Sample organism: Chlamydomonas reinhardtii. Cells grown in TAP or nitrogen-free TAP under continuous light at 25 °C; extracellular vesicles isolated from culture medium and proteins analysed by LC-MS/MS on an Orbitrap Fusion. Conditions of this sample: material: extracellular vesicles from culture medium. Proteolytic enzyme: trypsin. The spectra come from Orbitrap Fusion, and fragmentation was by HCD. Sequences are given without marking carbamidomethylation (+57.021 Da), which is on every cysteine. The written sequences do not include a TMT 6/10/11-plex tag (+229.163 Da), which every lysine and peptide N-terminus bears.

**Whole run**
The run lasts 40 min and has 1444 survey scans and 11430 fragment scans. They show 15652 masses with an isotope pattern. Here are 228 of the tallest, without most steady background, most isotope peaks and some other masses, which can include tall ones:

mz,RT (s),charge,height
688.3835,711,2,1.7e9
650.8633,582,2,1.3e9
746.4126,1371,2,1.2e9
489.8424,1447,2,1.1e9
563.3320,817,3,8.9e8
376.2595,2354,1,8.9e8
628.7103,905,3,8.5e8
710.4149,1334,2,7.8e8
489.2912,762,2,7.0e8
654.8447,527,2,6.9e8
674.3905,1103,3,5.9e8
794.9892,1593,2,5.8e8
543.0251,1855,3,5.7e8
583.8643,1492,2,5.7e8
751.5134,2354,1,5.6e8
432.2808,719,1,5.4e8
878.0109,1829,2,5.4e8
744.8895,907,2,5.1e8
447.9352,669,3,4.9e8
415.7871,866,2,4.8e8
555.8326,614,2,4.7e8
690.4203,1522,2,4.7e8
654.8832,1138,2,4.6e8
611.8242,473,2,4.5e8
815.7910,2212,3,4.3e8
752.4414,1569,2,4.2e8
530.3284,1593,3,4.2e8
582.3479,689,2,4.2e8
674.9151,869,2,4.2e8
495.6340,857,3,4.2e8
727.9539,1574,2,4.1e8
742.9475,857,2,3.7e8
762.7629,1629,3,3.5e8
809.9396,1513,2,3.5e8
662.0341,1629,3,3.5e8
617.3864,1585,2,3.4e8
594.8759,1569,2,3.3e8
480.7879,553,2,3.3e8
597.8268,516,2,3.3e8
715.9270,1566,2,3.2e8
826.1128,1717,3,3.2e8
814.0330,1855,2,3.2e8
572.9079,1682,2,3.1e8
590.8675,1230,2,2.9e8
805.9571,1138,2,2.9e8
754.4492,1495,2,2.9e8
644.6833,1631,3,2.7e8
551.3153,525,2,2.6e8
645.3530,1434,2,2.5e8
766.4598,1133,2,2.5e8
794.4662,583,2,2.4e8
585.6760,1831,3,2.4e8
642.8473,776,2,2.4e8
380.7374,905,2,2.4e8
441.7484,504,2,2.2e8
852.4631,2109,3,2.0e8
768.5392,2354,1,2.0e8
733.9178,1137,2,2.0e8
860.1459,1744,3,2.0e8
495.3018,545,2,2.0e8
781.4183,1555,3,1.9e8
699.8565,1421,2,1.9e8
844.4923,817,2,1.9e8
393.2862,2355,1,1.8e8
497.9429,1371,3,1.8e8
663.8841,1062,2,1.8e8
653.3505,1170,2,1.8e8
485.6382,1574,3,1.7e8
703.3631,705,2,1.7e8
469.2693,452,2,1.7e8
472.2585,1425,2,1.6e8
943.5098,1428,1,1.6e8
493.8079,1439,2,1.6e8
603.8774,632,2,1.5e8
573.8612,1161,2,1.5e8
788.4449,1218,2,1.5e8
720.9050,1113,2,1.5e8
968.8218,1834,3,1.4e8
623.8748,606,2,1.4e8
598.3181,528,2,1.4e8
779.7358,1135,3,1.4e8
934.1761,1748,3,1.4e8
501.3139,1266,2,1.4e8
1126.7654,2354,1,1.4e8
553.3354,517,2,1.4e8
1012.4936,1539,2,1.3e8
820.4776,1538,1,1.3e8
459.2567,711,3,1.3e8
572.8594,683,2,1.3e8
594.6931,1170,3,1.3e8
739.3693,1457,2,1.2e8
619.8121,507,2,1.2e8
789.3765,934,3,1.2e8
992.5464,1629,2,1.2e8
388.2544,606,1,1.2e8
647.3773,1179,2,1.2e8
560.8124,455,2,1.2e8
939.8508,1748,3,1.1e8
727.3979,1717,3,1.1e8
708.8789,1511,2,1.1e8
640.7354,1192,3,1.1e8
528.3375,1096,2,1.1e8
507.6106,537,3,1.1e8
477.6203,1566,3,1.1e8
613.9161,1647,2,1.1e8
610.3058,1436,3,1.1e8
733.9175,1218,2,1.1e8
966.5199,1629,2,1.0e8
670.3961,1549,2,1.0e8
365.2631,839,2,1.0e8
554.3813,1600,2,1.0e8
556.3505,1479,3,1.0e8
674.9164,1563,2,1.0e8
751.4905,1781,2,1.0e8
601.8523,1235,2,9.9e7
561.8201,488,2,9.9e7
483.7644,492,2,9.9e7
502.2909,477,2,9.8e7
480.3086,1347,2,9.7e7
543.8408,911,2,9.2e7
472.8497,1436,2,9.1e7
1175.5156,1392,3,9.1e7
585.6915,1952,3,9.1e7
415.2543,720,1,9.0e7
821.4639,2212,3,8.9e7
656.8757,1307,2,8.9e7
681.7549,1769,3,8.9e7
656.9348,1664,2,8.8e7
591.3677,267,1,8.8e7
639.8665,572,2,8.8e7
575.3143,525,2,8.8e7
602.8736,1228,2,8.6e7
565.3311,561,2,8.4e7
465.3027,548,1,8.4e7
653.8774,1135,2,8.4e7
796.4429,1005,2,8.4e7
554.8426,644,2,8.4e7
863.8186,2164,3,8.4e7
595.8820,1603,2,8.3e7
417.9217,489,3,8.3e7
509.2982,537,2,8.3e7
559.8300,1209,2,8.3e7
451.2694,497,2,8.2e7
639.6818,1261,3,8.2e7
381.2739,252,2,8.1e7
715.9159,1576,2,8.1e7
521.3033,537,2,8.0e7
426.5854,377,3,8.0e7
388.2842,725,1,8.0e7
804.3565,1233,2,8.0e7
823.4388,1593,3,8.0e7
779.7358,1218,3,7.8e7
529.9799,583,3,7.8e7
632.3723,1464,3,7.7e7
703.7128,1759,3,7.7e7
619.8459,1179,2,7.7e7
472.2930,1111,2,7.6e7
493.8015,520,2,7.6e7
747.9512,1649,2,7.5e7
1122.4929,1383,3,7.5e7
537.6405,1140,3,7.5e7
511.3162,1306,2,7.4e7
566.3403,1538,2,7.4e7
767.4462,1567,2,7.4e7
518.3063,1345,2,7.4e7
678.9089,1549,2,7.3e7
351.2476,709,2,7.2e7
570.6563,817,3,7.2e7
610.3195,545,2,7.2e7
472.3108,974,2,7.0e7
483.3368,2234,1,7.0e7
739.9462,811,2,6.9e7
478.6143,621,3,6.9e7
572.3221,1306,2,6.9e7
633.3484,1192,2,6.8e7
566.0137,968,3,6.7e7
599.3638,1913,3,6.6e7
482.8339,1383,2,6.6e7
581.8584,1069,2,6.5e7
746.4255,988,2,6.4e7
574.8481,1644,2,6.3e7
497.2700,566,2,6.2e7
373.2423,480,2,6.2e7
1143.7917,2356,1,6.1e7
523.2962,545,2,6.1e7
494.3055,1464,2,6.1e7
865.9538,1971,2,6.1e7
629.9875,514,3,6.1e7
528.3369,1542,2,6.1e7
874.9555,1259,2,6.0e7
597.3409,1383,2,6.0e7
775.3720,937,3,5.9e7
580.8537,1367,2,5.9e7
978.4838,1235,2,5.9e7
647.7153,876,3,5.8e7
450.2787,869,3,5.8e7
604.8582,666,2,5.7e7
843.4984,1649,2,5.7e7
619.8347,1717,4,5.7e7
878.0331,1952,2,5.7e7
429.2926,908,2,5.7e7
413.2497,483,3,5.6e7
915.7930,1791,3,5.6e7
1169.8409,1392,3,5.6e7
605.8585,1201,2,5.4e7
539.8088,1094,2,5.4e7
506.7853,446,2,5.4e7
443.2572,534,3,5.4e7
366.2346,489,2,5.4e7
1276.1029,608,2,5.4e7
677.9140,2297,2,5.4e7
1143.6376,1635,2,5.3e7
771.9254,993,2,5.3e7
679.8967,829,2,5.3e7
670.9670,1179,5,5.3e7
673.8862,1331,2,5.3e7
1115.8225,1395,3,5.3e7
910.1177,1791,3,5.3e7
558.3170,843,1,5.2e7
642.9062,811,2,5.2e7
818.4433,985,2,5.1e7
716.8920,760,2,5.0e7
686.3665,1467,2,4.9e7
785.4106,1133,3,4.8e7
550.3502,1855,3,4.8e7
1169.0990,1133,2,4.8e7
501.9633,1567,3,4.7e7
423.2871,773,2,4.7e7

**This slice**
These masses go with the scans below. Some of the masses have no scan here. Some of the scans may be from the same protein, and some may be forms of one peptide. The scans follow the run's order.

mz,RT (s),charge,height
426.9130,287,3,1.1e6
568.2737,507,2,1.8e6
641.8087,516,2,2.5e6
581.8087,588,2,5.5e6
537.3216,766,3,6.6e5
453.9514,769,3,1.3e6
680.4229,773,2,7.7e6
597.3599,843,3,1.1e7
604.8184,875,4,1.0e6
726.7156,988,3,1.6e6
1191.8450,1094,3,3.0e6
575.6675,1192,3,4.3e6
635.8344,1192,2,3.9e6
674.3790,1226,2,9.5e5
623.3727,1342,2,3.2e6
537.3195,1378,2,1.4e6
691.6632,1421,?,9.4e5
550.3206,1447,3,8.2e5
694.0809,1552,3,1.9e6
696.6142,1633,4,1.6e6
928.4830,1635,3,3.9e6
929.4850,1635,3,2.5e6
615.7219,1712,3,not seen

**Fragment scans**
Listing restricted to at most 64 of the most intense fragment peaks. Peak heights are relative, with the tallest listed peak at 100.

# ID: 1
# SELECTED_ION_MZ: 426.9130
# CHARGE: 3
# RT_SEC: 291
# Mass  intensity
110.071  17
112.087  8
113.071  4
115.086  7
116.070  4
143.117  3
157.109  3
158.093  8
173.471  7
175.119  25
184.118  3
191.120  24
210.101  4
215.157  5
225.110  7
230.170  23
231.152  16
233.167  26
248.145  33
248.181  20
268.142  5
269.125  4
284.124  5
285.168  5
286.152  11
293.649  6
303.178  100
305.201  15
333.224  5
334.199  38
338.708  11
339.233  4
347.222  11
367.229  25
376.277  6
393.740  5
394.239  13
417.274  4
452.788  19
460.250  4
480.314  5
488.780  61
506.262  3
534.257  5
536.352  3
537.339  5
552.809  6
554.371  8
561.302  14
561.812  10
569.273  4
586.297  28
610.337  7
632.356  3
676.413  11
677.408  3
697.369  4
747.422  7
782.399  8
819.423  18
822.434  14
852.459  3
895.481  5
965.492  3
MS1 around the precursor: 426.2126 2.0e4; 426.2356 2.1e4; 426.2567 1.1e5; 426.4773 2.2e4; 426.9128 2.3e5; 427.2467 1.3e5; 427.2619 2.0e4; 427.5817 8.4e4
Putative peptide: HLGRPADQR, probability 99%
Peak annotations: 110.071 [imm(H)]; 112.087 [imm(R-NH3)]; 157.109 [y1-H2O]; 158.093 [y1-NH3]; 175.119 [y1]; 184.118 [b1(2+)]; 230.170 [intact tag]; 284.124 [internal-PAD]; 285.168 [y2-H2O]; 286.152 [y2-NH3]; 293.649 [y5(2+)]; 303.178 [y2]; 338.708 [b4-NH3(2+)]; 339.233 [a1]; 347.222 [b4(2+)]; 367.229 [b1]; 480.314 [b2]; 488.780 [b7(2+)]; 537.339 [b3]; 552.809 [b8(2+)]; 569.273 [y5-NH3]; 586.297 [y5]; 676.413 [b4-NH3]; 895.481 [y8-NH3]

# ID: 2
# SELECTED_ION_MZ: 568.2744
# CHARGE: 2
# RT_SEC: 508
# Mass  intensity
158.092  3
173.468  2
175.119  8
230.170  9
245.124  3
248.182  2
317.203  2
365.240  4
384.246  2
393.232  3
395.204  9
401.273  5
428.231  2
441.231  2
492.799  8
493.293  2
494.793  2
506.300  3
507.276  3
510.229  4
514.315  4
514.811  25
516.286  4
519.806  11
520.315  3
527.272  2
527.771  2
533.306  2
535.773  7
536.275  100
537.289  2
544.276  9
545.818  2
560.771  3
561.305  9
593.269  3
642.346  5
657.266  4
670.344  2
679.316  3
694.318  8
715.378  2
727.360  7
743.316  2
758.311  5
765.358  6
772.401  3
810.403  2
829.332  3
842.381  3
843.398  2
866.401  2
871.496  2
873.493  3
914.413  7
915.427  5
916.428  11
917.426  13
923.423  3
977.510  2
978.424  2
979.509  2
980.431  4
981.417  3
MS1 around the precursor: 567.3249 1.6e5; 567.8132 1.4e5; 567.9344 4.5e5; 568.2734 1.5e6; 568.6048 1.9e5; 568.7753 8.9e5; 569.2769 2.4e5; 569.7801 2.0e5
Putative peptide: YGGYGM(+15.99)SR, probability 90%
Peak annotations: 158.092 [y1-NH3]; 175.119 [y1]; 230.170 [intact tag]; 245.124 [y2-NH3]; 365.240 [a1]; 393.232 [b1]; 507.276 [b3]; 536.275 [parent-CH4SO(2+)]; 642.346 [a4]; 670.344 [b4]; 679.316 [y7-CH4SO]; 727.360 [b5]; 743.316 [y7]; 810.403 [b6-CH4SO]

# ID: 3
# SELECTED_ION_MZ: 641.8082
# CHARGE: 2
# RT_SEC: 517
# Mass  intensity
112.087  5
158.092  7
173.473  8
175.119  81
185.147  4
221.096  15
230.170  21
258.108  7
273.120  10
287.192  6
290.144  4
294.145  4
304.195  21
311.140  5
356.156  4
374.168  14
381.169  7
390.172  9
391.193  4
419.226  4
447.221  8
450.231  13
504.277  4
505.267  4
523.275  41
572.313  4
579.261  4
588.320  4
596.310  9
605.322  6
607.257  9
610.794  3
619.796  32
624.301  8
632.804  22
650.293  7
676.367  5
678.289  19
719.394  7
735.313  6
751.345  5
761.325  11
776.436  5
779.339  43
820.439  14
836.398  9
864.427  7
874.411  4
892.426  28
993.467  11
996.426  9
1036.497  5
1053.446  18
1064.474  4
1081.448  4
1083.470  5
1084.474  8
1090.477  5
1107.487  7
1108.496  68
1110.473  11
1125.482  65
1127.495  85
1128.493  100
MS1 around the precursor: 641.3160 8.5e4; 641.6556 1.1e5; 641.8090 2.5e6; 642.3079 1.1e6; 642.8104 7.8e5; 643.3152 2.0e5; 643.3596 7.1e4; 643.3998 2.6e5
Putative peptide: GCCATLTDR, probability 99%
Peak annotations: 112.087 [imm(R-NH3)]; 158.092 [y1-NH3]; 175.119 [y1]; 230.170 [intact tag]; 273.120 [y2-NH3]; 287.192 [b1]; 290.144 [y2]; 374.168 [y3-NH3]; 391.193 [y3]; 419.226 [a2]; 447.221 [b2]; 504.277 [y4]; 579.261 [a3]; 605.322 [y5]; 607.257 [b3]; 632.804 [parent-H2O(2+)]; 650.293 [a4]; 676.367 [y6]; 678.289 [b4]; 751.345 [a5]; 761.325 [b5-H2O]; 779.339 [b5]; 836.398 [y7]; 864.427 [a6]; 874.411 [b6-H2O]; 892.426 [b6]; 993.467 [b7]; 996.426 [y8]; 1090.477 [b8-H2O]; 1108.496 [b8]

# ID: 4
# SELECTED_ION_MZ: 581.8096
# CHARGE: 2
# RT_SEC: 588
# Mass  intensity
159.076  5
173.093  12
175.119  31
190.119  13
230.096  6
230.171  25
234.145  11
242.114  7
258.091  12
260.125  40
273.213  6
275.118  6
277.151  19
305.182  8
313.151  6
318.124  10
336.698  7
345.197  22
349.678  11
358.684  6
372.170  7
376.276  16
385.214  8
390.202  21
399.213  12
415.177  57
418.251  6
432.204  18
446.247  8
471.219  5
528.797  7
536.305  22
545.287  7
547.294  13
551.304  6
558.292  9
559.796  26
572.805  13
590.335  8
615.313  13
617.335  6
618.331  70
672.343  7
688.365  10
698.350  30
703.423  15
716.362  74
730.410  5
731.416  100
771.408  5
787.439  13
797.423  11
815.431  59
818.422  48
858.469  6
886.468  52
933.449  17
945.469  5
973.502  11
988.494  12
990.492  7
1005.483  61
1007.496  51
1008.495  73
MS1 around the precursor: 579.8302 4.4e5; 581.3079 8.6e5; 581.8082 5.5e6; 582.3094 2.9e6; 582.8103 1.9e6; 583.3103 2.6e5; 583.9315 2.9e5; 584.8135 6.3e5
Putative peptide: DTTALPCR, probability 98%
Peak annotations: 175.119 [y1]; 230.171 [intact tag]; 318.124 [y2-NH3]; 345.197 [b1]; 415.177 [y3-NH3]; 418.251 [a2]; 432.204 [y3]; 446.247 [b2]; 545.287 [y4]; 547.294 [b3]; 572.805 [parent-H2O(2+)]; 590.335 [a4]; 618.331 [b4]; 703.423 [a5]; 731.416 [b5]; 818.422 [y7]; 988.494 [b7]

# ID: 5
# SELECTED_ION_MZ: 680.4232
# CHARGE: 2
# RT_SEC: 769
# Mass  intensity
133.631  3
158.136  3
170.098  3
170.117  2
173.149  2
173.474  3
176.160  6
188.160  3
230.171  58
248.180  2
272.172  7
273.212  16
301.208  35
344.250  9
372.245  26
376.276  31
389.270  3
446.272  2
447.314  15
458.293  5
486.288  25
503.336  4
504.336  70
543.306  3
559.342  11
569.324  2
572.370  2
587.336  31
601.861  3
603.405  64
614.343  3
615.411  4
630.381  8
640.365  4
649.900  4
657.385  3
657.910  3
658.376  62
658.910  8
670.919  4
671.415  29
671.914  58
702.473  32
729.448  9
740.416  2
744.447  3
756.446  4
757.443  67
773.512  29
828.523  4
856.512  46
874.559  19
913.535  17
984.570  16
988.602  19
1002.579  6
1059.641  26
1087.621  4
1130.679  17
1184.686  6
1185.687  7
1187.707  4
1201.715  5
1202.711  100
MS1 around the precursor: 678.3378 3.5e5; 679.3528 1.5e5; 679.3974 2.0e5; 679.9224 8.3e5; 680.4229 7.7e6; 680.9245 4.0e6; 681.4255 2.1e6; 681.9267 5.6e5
Putative peptide: AANTAVVGAK, probability 99%
Peak annotations: 230.171 [intact tag]; 273.212 [a1]; 301.208 [b1]; 344.250 [a2]; 372.245 [b2]; 376.276 [y1]; 447.314 [y2]; 458.293 [a3]; 486.288 [b3]; 504.336 [y3]; 559.342 [a4]; 569.324 [b4-H2O]; 587.336 [b4]; 603.405 [y4]; 630.381 [a5]; 640.365 [b5-H2O]; 658.376 [b5]; 671.415 [parent-H2O(2+)]; 671.914 [parent-NH3(2+)]; 702.473 [y5]; 729.448 [a6]; 740.416 [b6-NH3]; 757.443 [b6]; 773.512 [y6]; 856.512 [b7]; 874.559 [y7]; 913.535 [b8]; 984.570 [b9]; 988.602 [y8]; 1059.641 [y9]

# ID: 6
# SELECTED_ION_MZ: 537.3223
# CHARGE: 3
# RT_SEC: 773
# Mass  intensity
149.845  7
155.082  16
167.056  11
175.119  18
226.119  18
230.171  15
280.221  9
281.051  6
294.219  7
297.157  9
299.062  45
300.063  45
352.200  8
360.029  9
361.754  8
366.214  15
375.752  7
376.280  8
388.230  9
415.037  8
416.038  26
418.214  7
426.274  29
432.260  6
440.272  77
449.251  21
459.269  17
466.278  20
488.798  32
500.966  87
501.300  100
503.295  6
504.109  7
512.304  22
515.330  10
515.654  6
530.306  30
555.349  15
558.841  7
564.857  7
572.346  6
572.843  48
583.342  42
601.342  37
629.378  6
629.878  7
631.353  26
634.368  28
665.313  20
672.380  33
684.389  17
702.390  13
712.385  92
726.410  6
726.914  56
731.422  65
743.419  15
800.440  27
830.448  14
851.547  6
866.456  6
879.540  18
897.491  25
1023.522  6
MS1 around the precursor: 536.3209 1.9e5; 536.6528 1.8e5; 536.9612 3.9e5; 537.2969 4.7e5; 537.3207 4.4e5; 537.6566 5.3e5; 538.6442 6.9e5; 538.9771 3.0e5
Putative peptide: KYEPPAPPPR, probability 99%
Peak annotations: 175.119 [y1]; 230.171 [intact tag]; 294.219 [b1(2+)]; 352.200 [y3-NH3]; 366.214 [y7(2+)]; 375.752 [b2(2+)]; 440.272 [b3(2+)]; 449.251 [y4-NH3]; 466.278 [y4]; 488.798 [b4(2+)]; 572.843 [b6(2+)]; 634.368 [y6]; 731.422 [y7]; 851.547 [a3]; 879.540 [b3]; 1023.522 [y9]

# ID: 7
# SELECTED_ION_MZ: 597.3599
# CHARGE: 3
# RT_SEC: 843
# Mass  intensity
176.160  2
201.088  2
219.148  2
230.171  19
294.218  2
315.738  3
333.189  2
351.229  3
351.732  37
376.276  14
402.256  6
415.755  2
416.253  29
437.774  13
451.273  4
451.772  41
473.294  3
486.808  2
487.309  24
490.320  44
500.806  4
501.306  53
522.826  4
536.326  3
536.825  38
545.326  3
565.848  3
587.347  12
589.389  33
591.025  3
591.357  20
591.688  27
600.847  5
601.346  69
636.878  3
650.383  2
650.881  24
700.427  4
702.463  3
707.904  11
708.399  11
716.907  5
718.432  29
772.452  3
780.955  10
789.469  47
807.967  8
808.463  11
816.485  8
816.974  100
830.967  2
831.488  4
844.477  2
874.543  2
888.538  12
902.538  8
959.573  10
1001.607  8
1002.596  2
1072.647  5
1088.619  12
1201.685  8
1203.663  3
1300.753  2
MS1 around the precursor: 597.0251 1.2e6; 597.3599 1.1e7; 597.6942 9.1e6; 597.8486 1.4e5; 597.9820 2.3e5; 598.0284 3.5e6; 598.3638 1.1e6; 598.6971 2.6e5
Putative peptide: KDEAVAEVNK, probability 99%
Peak annotations: 201.088 [internal-EA]; 230.171 [intact tag]; 294.218 [b1(2+)]; 351.732 [b2(2+)]; 376.276 [y1]; 416.253 [b3(2+)]; 451.772 [b4(2+)]; 473.294 [y2-NH3]; 490.320 [y2]; 501.306 [b5(2+)]; 536.825 [b6(2+)]; 589.389 [y3]; 591.357 [parent-H2O(3+)]; 591.688 [parent-NH3(3+)]; 601.346 [b7(2+)]; 650.881 [b8(2+)]; 700.427 [y4-H2O]; 702.463 [b2]; 707.904 [b9(2+)]; 708.399 [b9(2+) iso1]; 718.432 [y4]; 789.469 [y5]; 874.543 [a4]; 888.538 [y6]; 902.538 [b4]; 959.573 [y7]; 1001.607 [b5]; 1072.647 [b6]; 1088.619 [y8]; 1201.685 [b7]; 1300.753 [b8]

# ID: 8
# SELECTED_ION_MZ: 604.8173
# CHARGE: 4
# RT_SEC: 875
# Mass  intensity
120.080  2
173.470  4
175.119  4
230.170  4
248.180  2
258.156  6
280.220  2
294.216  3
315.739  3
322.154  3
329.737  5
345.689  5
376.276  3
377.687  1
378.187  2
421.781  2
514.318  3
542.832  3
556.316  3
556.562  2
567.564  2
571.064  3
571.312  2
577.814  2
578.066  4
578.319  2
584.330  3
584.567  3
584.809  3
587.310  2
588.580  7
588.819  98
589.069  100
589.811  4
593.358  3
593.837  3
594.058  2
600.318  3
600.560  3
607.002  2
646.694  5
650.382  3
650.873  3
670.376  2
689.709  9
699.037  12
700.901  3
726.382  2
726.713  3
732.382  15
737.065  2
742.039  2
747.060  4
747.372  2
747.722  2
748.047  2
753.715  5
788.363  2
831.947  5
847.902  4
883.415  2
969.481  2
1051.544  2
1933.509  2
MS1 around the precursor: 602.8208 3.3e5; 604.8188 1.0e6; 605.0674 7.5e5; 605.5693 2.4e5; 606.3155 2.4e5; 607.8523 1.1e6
Putative peptide: KAPSGQGTNTFDRFEM(+15.99)R, probability 99%
Peak annotations: 120.080 [imm(F)]; 175.119 [y1]; 230.170 [intact tag]; 258.156 [y2-CH4SO]; 294.216 [b1(2+)]; 322.154 [y2]; 329.737 [b2(2+)]; 345.689 [y5-CH4SO(2+)]; 377.687 [y5(2+)]; 421.781 [b4(2+)]; 514.318 [b6(2+)]; 542.832 [b7(2+)]; 588.819 [parent-CH4SO(4+)]; 589.069 [parent-CH4SO(4+) iso1]; 593.358 [b8(2+)]; 600.318 [parent-H2O(4+)]; 600.560 [parent-NH3(4+)]; 607.002 [b13(3+)]; 650.382 [b9(2+)]; 699.037 [b15(3+)]; 700.901 [b10(2+)]; 748.047 [b16(3+)]; 831.947 [b12(2+)]

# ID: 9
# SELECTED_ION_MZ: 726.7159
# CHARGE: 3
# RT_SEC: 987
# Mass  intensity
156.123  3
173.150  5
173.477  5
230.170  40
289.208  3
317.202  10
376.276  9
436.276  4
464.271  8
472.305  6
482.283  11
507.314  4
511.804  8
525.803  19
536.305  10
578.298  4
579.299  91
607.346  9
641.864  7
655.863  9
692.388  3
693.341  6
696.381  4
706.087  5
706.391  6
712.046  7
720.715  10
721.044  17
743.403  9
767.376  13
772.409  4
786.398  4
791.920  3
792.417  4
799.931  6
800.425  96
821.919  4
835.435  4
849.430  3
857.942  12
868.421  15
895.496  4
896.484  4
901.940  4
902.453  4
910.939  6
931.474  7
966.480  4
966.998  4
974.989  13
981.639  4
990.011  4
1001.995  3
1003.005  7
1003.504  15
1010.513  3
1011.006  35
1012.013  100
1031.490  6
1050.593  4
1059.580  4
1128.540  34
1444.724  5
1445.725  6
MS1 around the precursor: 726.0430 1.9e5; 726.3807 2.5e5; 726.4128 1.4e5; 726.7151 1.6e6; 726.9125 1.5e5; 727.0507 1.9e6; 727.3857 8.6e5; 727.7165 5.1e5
Putative peptide: SFN(+0.98)NKPYTCACK, probability 98%
Peak annotations: 230.170 [intact tag]; 289.208 [a1]; 317.202 [b1]; 376.276 [y1]; 436.276 [a2]; 464.271 [b2]; 472.305 [internal-NK]; 525.803 [b5(2+)]; 536.305 [y2]; 579.299 [b3]; 607.346 [y3]; 655.863 [b7(2+)]; 693.341 [b4]; 706.391 [b8(2+)]; 720.715 [parent-H2O(3+)]; 721.044 [parent-NH3(3+)]; 743.403 [y8(2+)]; 767.376 [y4]; 786.398 [b9(2+)]; 791.920 [y9-NH3(2+)]; 792.417 [y9-NH3(2+) iso1]; 800.425 [y9(2+)]; 821.919 [b10(2+)]; 849.430 [y10-NH3(2+)]; 857.942 [y10(2+)]; 868.421 [y5]; 901.940 [b11(2+)]; 931.474 [y11(2+)]; 1031.490 [y6]; 1050.593 [b5]; 1128.540 [y7]

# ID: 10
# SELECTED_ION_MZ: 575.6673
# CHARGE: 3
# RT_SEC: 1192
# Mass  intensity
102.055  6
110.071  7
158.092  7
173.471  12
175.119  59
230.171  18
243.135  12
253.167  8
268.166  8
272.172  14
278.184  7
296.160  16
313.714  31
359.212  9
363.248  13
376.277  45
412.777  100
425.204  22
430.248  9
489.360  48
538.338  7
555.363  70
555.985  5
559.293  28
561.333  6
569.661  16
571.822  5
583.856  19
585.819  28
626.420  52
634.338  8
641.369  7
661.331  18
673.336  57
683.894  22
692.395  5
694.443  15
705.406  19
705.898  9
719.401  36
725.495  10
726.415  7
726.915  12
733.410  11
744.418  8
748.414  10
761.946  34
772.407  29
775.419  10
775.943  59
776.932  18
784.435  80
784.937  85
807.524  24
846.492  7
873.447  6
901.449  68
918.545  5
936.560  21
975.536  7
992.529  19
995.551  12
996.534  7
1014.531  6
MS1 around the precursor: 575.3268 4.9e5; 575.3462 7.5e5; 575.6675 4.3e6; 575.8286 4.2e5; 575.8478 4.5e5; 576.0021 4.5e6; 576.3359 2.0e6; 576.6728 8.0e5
Putative peptide: EAENVELRPGLLR, probability 99%
Peak annotations: 102.055 [imm(E)]; 158.092 [y1-NH3]; 175.119 [y1]; 230.171 [intact tag]; 243.135 [internal-EL]; 268.166 [internal-PGL]; 278.184 [y5(2+)]; 359.212 [b1]; 412.777 [y7(2+)]; 430.248 [b2]; 538.338 [y5-NH3]; 555.363 [y5]; 559.293 [b3]; 569.661 [parent-H2O(3+)]; 583.856 [y10(2+)]; 585.819 [b8(2+)]; 673.336 [b4]; 683.894 [y12(2+)]; 694.443 [y6-NH3]; 719.401 [b11(2+)]; 772.407 [b5]; 775.943 [b12(2+)]; 807.524 [y7-NH3]; 873.447 [a6]; 901.449 [b6]; 936.560 [y8-NH3]; 1014.531 [b7]

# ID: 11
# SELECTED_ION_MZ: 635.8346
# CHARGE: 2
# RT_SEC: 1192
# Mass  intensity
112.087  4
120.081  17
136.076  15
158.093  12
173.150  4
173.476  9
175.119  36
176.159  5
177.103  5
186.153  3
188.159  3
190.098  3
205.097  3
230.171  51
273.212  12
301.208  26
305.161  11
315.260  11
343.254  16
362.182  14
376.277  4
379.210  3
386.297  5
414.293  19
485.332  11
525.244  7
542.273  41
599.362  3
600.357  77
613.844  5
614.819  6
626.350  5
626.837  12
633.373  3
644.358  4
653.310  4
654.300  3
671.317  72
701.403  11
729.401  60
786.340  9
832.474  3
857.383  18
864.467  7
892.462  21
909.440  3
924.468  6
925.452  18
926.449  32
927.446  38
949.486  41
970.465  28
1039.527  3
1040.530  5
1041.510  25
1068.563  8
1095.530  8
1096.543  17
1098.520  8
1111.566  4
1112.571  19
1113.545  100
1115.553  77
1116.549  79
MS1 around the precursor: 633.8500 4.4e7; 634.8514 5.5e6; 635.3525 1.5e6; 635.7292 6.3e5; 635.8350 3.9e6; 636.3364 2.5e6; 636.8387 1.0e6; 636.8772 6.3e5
Putative peptide: ALADEYGFR, probability 99%
Peak annotations: 112.087 [imm(R-NH3)]; 120.081 [imm(F)]; 136.076 [imm(Y)]; 158.093 [y1-NH3]; 175.119 [y1]; 177.103 [internal-GF-CO]; 205.097 [internal-GF]; 230.171 [intact tag]; 273.212 [a1]; 301.208 [b1]; 305.161 [y2-NH3]; 362.182 [y3-NH3]; 379.210 [y3]; 386.297 [a2]; 414.293 [b2]; 485.332 [b3]; 525.244 [y4-NH3]; 542.273 [y4]; 600.357 [b4]; 626.837 [parent-H2O(2+)]; 653.310 [y5-H2O]; 671.317 [y5]; 701.403 [a5]; 729.401 [b5]; 786.340 [y6]; 857.383 [y7]; 864.467 [a6]; 892.462 [b6]; 949.486 [b7]; 970.465 [y8]

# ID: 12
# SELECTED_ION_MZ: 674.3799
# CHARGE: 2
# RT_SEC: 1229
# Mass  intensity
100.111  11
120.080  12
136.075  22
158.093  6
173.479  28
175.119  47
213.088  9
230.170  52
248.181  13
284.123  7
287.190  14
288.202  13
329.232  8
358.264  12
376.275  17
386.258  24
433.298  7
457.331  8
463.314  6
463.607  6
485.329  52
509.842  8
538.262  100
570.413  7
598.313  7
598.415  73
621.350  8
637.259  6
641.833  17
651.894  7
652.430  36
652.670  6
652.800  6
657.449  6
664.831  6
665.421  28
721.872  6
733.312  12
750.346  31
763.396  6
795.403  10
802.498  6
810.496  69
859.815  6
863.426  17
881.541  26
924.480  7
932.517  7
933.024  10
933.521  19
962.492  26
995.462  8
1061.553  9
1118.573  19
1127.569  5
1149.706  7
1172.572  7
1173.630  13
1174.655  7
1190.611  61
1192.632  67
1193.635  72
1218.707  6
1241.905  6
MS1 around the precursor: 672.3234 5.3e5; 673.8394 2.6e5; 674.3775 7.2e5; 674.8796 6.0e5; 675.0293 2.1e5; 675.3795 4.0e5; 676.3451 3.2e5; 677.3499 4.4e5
Putative peptide: GVVIPDAYER, probability 99%
Peak annotations: 136.075 [imm(Y)]; 158.093 [y1-NH3]; 175.119 [y1]; 213.088 [internal-PD]; 230.170 [intact tag]; 284.123 [internal-PDA]; 287.190 [b1]; 358.264 [a2]; 386.258 [b2]; 457.331 [a3]; 485.329 [b3]; 538.262 [y4]; 598.415 [b4]; 733.312 [y6-NH3]; 750.346 [y6]; 810.496 [b6]; 863.426 [y7]; 881.541 [b7]; 962.492 [y8]; 1061.553 [y9]; 1173.630 [b9]

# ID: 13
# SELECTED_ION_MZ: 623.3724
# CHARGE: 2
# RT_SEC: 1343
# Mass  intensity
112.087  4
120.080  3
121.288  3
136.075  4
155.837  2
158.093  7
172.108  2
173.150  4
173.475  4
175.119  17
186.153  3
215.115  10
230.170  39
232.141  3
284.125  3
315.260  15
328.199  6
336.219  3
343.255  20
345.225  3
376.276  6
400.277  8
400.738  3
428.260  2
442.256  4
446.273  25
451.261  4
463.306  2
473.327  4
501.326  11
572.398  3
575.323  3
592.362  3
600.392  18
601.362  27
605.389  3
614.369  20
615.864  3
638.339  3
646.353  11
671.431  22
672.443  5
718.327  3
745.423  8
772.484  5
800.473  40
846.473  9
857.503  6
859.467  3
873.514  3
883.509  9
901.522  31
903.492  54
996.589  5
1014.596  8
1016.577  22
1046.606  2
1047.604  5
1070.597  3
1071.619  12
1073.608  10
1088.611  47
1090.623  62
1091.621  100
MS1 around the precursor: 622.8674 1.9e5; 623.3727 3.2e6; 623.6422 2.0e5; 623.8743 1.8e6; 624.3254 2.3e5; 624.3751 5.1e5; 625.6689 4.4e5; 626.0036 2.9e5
Putative peptide: LGTVAETLGR, probability 99%
Peak annotations: 112.087 [imm(R-NH3)]; 158.093 [y1-NH3]; 175.119 [y1]; 215.115 [y2-NH3]; 230.170 [intact tag]; 232.141 [y2]; 315.260 [a1]; 328.199 [y3-NH3]; 343.255 [b1]; 345.225 [y3]; 400.277 [b2]; 428.260 [y4-H2O]; 446.273 [y4]; 473.327 [a3]; 501.326 [b3]; 572.398 [a4]; 600.392 [b4]; 614.369 [parent-H2O(2+)]; 646.353 [y6]; 671.431 [b5]; 745.423 [y7]; 772.484 [a6]; 800.473 [b6]; 846.473 [y8]; 883.509 [b7-H2O]; 901.522 [b7]; 903.492 [y9]; 996.589 [b8-H2O]; 1071.619 [b9]

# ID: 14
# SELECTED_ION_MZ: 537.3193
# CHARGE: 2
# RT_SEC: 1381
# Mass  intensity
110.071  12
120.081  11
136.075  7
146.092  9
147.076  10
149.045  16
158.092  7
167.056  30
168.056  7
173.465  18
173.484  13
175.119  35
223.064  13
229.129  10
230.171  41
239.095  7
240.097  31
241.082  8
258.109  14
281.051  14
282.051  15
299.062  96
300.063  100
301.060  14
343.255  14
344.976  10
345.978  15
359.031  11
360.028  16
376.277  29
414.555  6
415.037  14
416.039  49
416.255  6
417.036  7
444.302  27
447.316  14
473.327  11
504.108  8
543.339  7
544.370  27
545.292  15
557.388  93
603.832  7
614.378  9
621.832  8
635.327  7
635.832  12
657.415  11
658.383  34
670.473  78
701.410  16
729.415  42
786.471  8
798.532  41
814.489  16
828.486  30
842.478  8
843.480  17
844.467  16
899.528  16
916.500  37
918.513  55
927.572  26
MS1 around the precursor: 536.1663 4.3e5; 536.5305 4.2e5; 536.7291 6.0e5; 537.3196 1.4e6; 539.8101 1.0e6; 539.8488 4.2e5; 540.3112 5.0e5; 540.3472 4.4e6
Putative peptide: WELAVAR, probability 75%
Peak annotations: 158.092 [y1-NH3]; 175.119 [y1]; 229.129 [y2-NH3]; 230.171 [intact tag]; 416.255 [b1]; 545.292 [b2]; 658.383 [b3]; 729.415 [b4]; 828.486 [b5]; 899.528 [b6]

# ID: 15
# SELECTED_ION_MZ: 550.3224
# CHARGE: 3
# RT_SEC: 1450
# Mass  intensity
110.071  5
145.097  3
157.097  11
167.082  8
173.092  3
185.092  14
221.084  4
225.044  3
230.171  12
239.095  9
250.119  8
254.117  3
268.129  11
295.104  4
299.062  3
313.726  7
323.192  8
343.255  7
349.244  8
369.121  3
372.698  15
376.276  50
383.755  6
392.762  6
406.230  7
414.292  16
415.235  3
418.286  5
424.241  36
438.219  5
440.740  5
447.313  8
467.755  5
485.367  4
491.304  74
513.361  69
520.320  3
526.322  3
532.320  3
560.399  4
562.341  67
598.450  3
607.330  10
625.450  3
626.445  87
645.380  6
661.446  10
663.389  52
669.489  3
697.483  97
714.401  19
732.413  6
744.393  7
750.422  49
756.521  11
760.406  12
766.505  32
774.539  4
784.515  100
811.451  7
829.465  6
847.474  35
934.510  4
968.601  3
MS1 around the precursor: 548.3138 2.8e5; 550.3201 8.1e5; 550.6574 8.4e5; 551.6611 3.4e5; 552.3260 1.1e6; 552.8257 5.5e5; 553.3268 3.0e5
Putative peptide: YVDHMITLAK, probability 90%
Peak annotations: 110.071 [imm(H)]; 230.171 [intact tag]; 372.698 [b4(2+)]; 376.276 [y1]; 438.219 [b5(2+)]; 447.313 [y2]; 560.399 [y3]; 607.330 [b3]; 661.446 [y4]; 744.393 [b4]; 756.521 [y5-H2O]

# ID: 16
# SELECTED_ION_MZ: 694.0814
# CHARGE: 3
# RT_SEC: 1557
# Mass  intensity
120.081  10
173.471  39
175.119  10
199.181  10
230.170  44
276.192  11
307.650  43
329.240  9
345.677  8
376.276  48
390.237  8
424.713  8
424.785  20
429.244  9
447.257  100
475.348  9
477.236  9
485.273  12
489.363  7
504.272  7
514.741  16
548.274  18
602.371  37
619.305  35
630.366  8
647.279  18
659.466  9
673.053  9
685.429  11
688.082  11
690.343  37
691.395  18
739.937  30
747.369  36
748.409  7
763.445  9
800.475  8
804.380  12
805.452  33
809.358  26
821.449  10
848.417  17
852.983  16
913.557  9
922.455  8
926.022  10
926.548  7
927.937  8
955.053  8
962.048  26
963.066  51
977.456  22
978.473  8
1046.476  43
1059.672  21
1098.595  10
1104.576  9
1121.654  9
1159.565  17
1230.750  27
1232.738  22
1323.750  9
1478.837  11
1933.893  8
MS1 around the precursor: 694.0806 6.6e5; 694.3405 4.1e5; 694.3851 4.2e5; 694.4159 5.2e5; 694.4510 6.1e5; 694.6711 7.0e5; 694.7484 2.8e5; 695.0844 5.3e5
Putative peptide: TTGIPFIGTDKDK, probability 60%
Peak annotations: 120.081 [imm(F)]; 230.170 [intact tag]; 376.276 [y1]; 424.785 [y3(2+)]; 602.371 [b4]; 688.082 [parent-H2O(3+)]; 691.395 [y8(2+)]; 739.937 [y9(2+)]; 852.983 [b12(2+)]; 1121.654 [y6]; 1478.837 [y9]

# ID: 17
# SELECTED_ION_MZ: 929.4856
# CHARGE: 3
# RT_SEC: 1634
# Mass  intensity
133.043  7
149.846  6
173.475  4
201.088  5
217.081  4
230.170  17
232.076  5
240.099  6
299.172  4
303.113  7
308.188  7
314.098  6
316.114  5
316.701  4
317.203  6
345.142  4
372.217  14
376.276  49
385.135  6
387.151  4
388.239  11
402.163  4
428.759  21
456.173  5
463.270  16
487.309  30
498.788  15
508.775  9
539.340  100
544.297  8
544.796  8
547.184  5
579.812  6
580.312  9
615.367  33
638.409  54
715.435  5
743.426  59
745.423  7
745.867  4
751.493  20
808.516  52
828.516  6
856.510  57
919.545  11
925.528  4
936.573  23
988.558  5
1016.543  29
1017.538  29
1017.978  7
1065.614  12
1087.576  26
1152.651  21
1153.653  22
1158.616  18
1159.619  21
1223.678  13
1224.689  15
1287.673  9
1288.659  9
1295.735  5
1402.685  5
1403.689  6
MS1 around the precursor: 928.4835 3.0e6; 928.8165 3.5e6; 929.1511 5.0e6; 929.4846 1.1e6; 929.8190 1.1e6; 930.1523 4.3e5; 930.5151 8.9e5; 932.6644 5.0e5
Putative peptide: SAVQQLCAAEDSAASEQGLVYK picked at isotope +3, probability 99%
Peak annotations: 133.043 [imm(C(cam))]; 201.088 [internal-AE]; 217.081 [internal-SE]; 230.170 [intact tag]; 232.076 [internal-CA]; 299.172 [internal-AVQ]; 303.113 [internal-CAA]; 316.114 [internal-AED]; 317.203 [b1]; 345.142 [internal-SEQ]; 376.276 [y1]; 387.151 [internal-AAED]; 388.239 [b2]; 402.163 [internal-SEQG]; 487.309 [b3]; 539.340 [y2]; 615.367 [b4]; 638.409 [y3]; 715.435 [a5]; 743.426 [b5]; 751.493 [y4]; 808.516 [y5]; 828.516 [a6]; 856.510 [b6]; 919.545 [y6-NH3]; 936.573 [y6]; 1016.543 [b7]; 1017.538 [b7 iso1]; 1065.614 [y7]; 1087.576 [b8]; 1152.651 [y8]; 1153.653 [y8 iso1]; 1158.616 [b9]; 1159.619 [b9 iso1]; 1223.678 [y9]; 1224.689 [y9 iso1]; 1402.685 [b11]; 1403.689 [b11 iso1]

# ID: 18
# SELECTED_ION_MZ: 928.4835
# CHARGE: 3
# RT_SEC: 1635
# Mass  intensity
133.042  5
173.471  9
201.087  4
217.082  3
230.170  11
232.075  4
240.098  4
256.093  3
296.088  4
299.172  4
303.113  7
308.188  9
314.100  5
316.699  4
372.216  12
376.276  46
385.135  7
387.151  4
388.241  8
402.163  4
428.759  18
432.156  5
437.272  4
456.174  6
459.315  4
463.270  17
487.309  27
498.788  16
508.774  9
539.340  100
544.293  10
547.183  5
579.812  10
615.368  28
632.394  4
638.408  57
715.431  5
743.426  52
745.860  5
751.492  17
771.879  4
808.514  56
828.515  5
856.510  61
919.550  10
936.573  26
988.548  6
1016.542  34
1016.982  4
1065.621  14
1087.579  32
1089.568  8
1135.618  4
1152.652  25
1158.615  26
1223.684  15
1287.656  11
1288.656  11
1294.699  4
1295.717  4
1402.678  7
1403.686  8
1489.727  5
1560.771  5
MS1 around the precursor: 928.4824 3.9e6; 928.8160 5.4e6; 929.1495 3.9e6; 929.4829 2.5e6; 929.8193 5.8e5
Putative peptide: SAVQQLCAAEDSAASEQGLVYK, probability 99%
Peak annotations: 133.042 [imm(C(cam))]; 201.087 [internal-AE]; 217.082 [internal-SE]; 230.170 [intact tag]; 232.075 [internal-CA]; 299.172 [internal-AVQ]; 303.113 [internal-CAA]; 376.276 [y1]; 387.151 [internal-AAED]; 388.241 [b2]; 402.163 [internal-SEQG]; 432.156 [internal-CAAE]; 459.315 [a3]; 487.309 [b3]; 539.340 [y2]; 615.368 [b4]; 638.408 [y3]; 715.431 [a5]; 743.426 [b5]; 751.492 [y4]; 808.514 [y5]; 828.515 [a6]; 856.510 [b6]; 919.550 [y6-NH3]; 936.573 [y6]; 988.548 [a7]; 1016.542 [b7]; 1065.621 [y7]; 1087.579 [b8]; 1135.618 [y8-NH3]; 1152.652 [y8]; 1158.615 [b9]; 1223.684 [y9]; 1287.656 [b10]; 1288.656 [b10 iso1]; 1402.678 [b11]; 1403.686 [b11 iso1]; 1489.727 [b12]

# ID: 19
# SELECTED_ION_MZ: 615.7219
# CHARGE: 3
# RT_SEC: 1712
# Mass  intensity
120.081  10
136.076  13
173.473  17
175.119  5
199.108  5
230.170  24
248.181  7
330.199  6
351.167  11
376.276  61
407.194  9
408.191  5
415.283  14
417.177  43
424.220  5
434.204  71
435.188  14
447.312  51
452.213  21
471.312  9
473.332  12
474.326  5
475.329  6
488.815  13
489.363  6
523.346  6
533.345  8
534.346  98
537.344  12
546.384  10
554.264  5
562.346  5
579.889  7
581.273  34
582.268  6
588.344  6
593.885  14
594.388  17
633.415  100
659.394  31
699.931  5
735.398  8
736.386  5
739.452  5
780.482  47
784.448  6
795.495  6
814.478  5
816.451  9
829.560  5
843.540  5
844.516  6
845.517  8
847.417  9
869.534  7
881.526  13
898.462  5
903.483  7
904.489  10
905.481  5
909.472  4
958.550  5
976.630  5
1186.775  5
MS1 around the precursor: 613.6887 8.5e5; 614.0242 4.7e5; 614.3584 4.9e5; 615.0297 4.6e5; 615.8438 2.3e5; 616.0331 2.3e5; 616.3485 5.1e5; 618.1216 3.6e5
Putative peptide: KIEFPLPDAK, probability 99%
Peak annotations: 120.081 [imm(F)]; 230.170 [intact tag]; 330.199 [y4(2+)]; 376.276 [y1]; 415.283 [b3(2+)]; 447.312 [y2]; 488.815 [b4(2+)]; 537.344 [b5(2+)]; 562.346 [y3]; 593.885 [b6(2+)]; 594.388 [b6(2+) iso1]; 633.415 [b7-H2O(2+)]; 659.394 [y4]; 699.931 [b8(2+)]; 829.560 [b3]; 869.534 [y6]; 976.630 [b4]; 1186.775 [b6]
Probable second peptide in the scan: VCVLDSPPTVGLK (3+), giving 489.363 [y2]; 546.384 [y3]; 588.344 [b3]; 816.451 [b5]; 903.483 [b6]

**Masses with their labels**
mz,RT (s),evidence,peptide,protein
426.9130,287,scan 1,HLGRPADQR,Large ribosomal subunit protein bL17c (A8I3M4)
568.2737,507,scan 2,YGGYGM(+15.99)SR,Ion transport domain-containing protein (A0A2K3DE40)
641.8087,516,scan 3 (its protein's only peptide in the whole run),GCCATLTDR,C-type lectin domain-containing protein (A0A2K3DMC4) (rests on one peptide)
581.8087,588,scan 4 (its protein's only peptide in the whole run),DTTALPCR,RING-type E3 ubiquitin transferase (A8IE95) (rests on one peptide)
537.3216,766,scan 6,KYEPPAPPPR,AAA+ ATPase domain-containing protein (A8IHB3)
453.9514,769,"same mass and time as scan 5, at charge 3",AANTAVVGAK,Uncharacterized protein (A0A2K3E057)
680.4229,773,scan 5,AANTAVVGAK,Uncharacterized protein (A0A2K3E057)
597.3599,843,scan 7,KDEAVAEVNK,Uncharacterized protein (A0A2K3E057)
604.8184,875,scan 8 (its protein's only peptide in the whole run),KAPSGQGTNTFDRFEM(+15.99)R,Small ribosomal subunit protein uS10 domain-containing protein (A0A2K3CTK0) (rests on one peptide)
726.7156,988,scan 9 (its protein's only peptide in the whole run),SFN(+0.98)NKPYTCACK,Uncharacterized protein (A8J064) (rests on one peptide)
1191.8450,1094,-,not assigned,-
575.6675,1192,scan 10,EAENVELRPGLLR,Golgi apparatus protein 1 (A0A2K3D338)
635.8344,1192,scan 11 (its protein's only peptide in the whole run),ALADEYGFR,Ras-related protein Rab-1 (A0A2K3CWV9) (rests on one peptide)
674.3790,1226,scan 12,GVVIPDAYER,glucose-6-phosphate dehydrogenase (NADP(+)) (A0A2K3CQK6)
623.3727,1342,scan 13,LGTVAETLGR,Uncharacterized protein (A0A2K3DEL6)
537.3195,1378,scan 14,WELAVAR (uncertain),"Ion transport domain-containing protein (A0A2K3DE40), if the peptide is right"
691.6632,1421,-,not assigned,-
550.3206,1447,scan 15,YVDHMITLAK,Large ribosomal subunit protein bL17c (A8I3M4)
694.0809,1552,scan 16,TTGIPFIGTDKDK (uncertain),"Uncharacterized protein (A0A2K3DEL6), if the peptide is right"
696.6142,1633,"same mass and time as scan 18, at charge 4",SAVQQLCAAEDSAASEQGLVYK,Golgi apparatus protein 1 (A0A2K3D338)
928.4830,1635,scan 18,SAVQQLCAAEDSAASEQGLVYK,Golgi apparatus protein 1 (A0A2K3D338)
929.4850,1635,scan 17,SAVQQLCAAEDSAASEQGLVYK picked at isotope +3,Golgi apparatus protein 1 (A0A2K3D338)
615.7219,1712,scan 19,KIEFPLPDAK,AAA+ ATPase domain-containing protein (A8IHB3)

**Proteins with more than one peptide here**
- Scans 1 and 15: 2 peptides of Large ribosomal subunit protein bL17c (CHLRE_02g108850v5, A8I3M4). These scans cover residues 65-73 and 103-112 of its 173 residues.
- Scans 5 and 7: 2 peptides of Uncharacterized protein (CHLRE_02g075400v5, A0A2K3E057). These scans cover residues 144-153 and 192-201 of its 219 residues.
- Scans 6 and 19: 2 peptides of AAA+ ATPase domain-containing protein (CHLRE_07g329700v5, A8IHB3). These scans cover residues 25-34 and 353-362 of its 443 residues.
- Scans 10, 17 and 18: 2 peptides of Golgi apparatus protein 1 (CHLRE_12g503500v5, A0A2K3D338). These scans cover residues 608-620 and 684-705 of its 888 residues.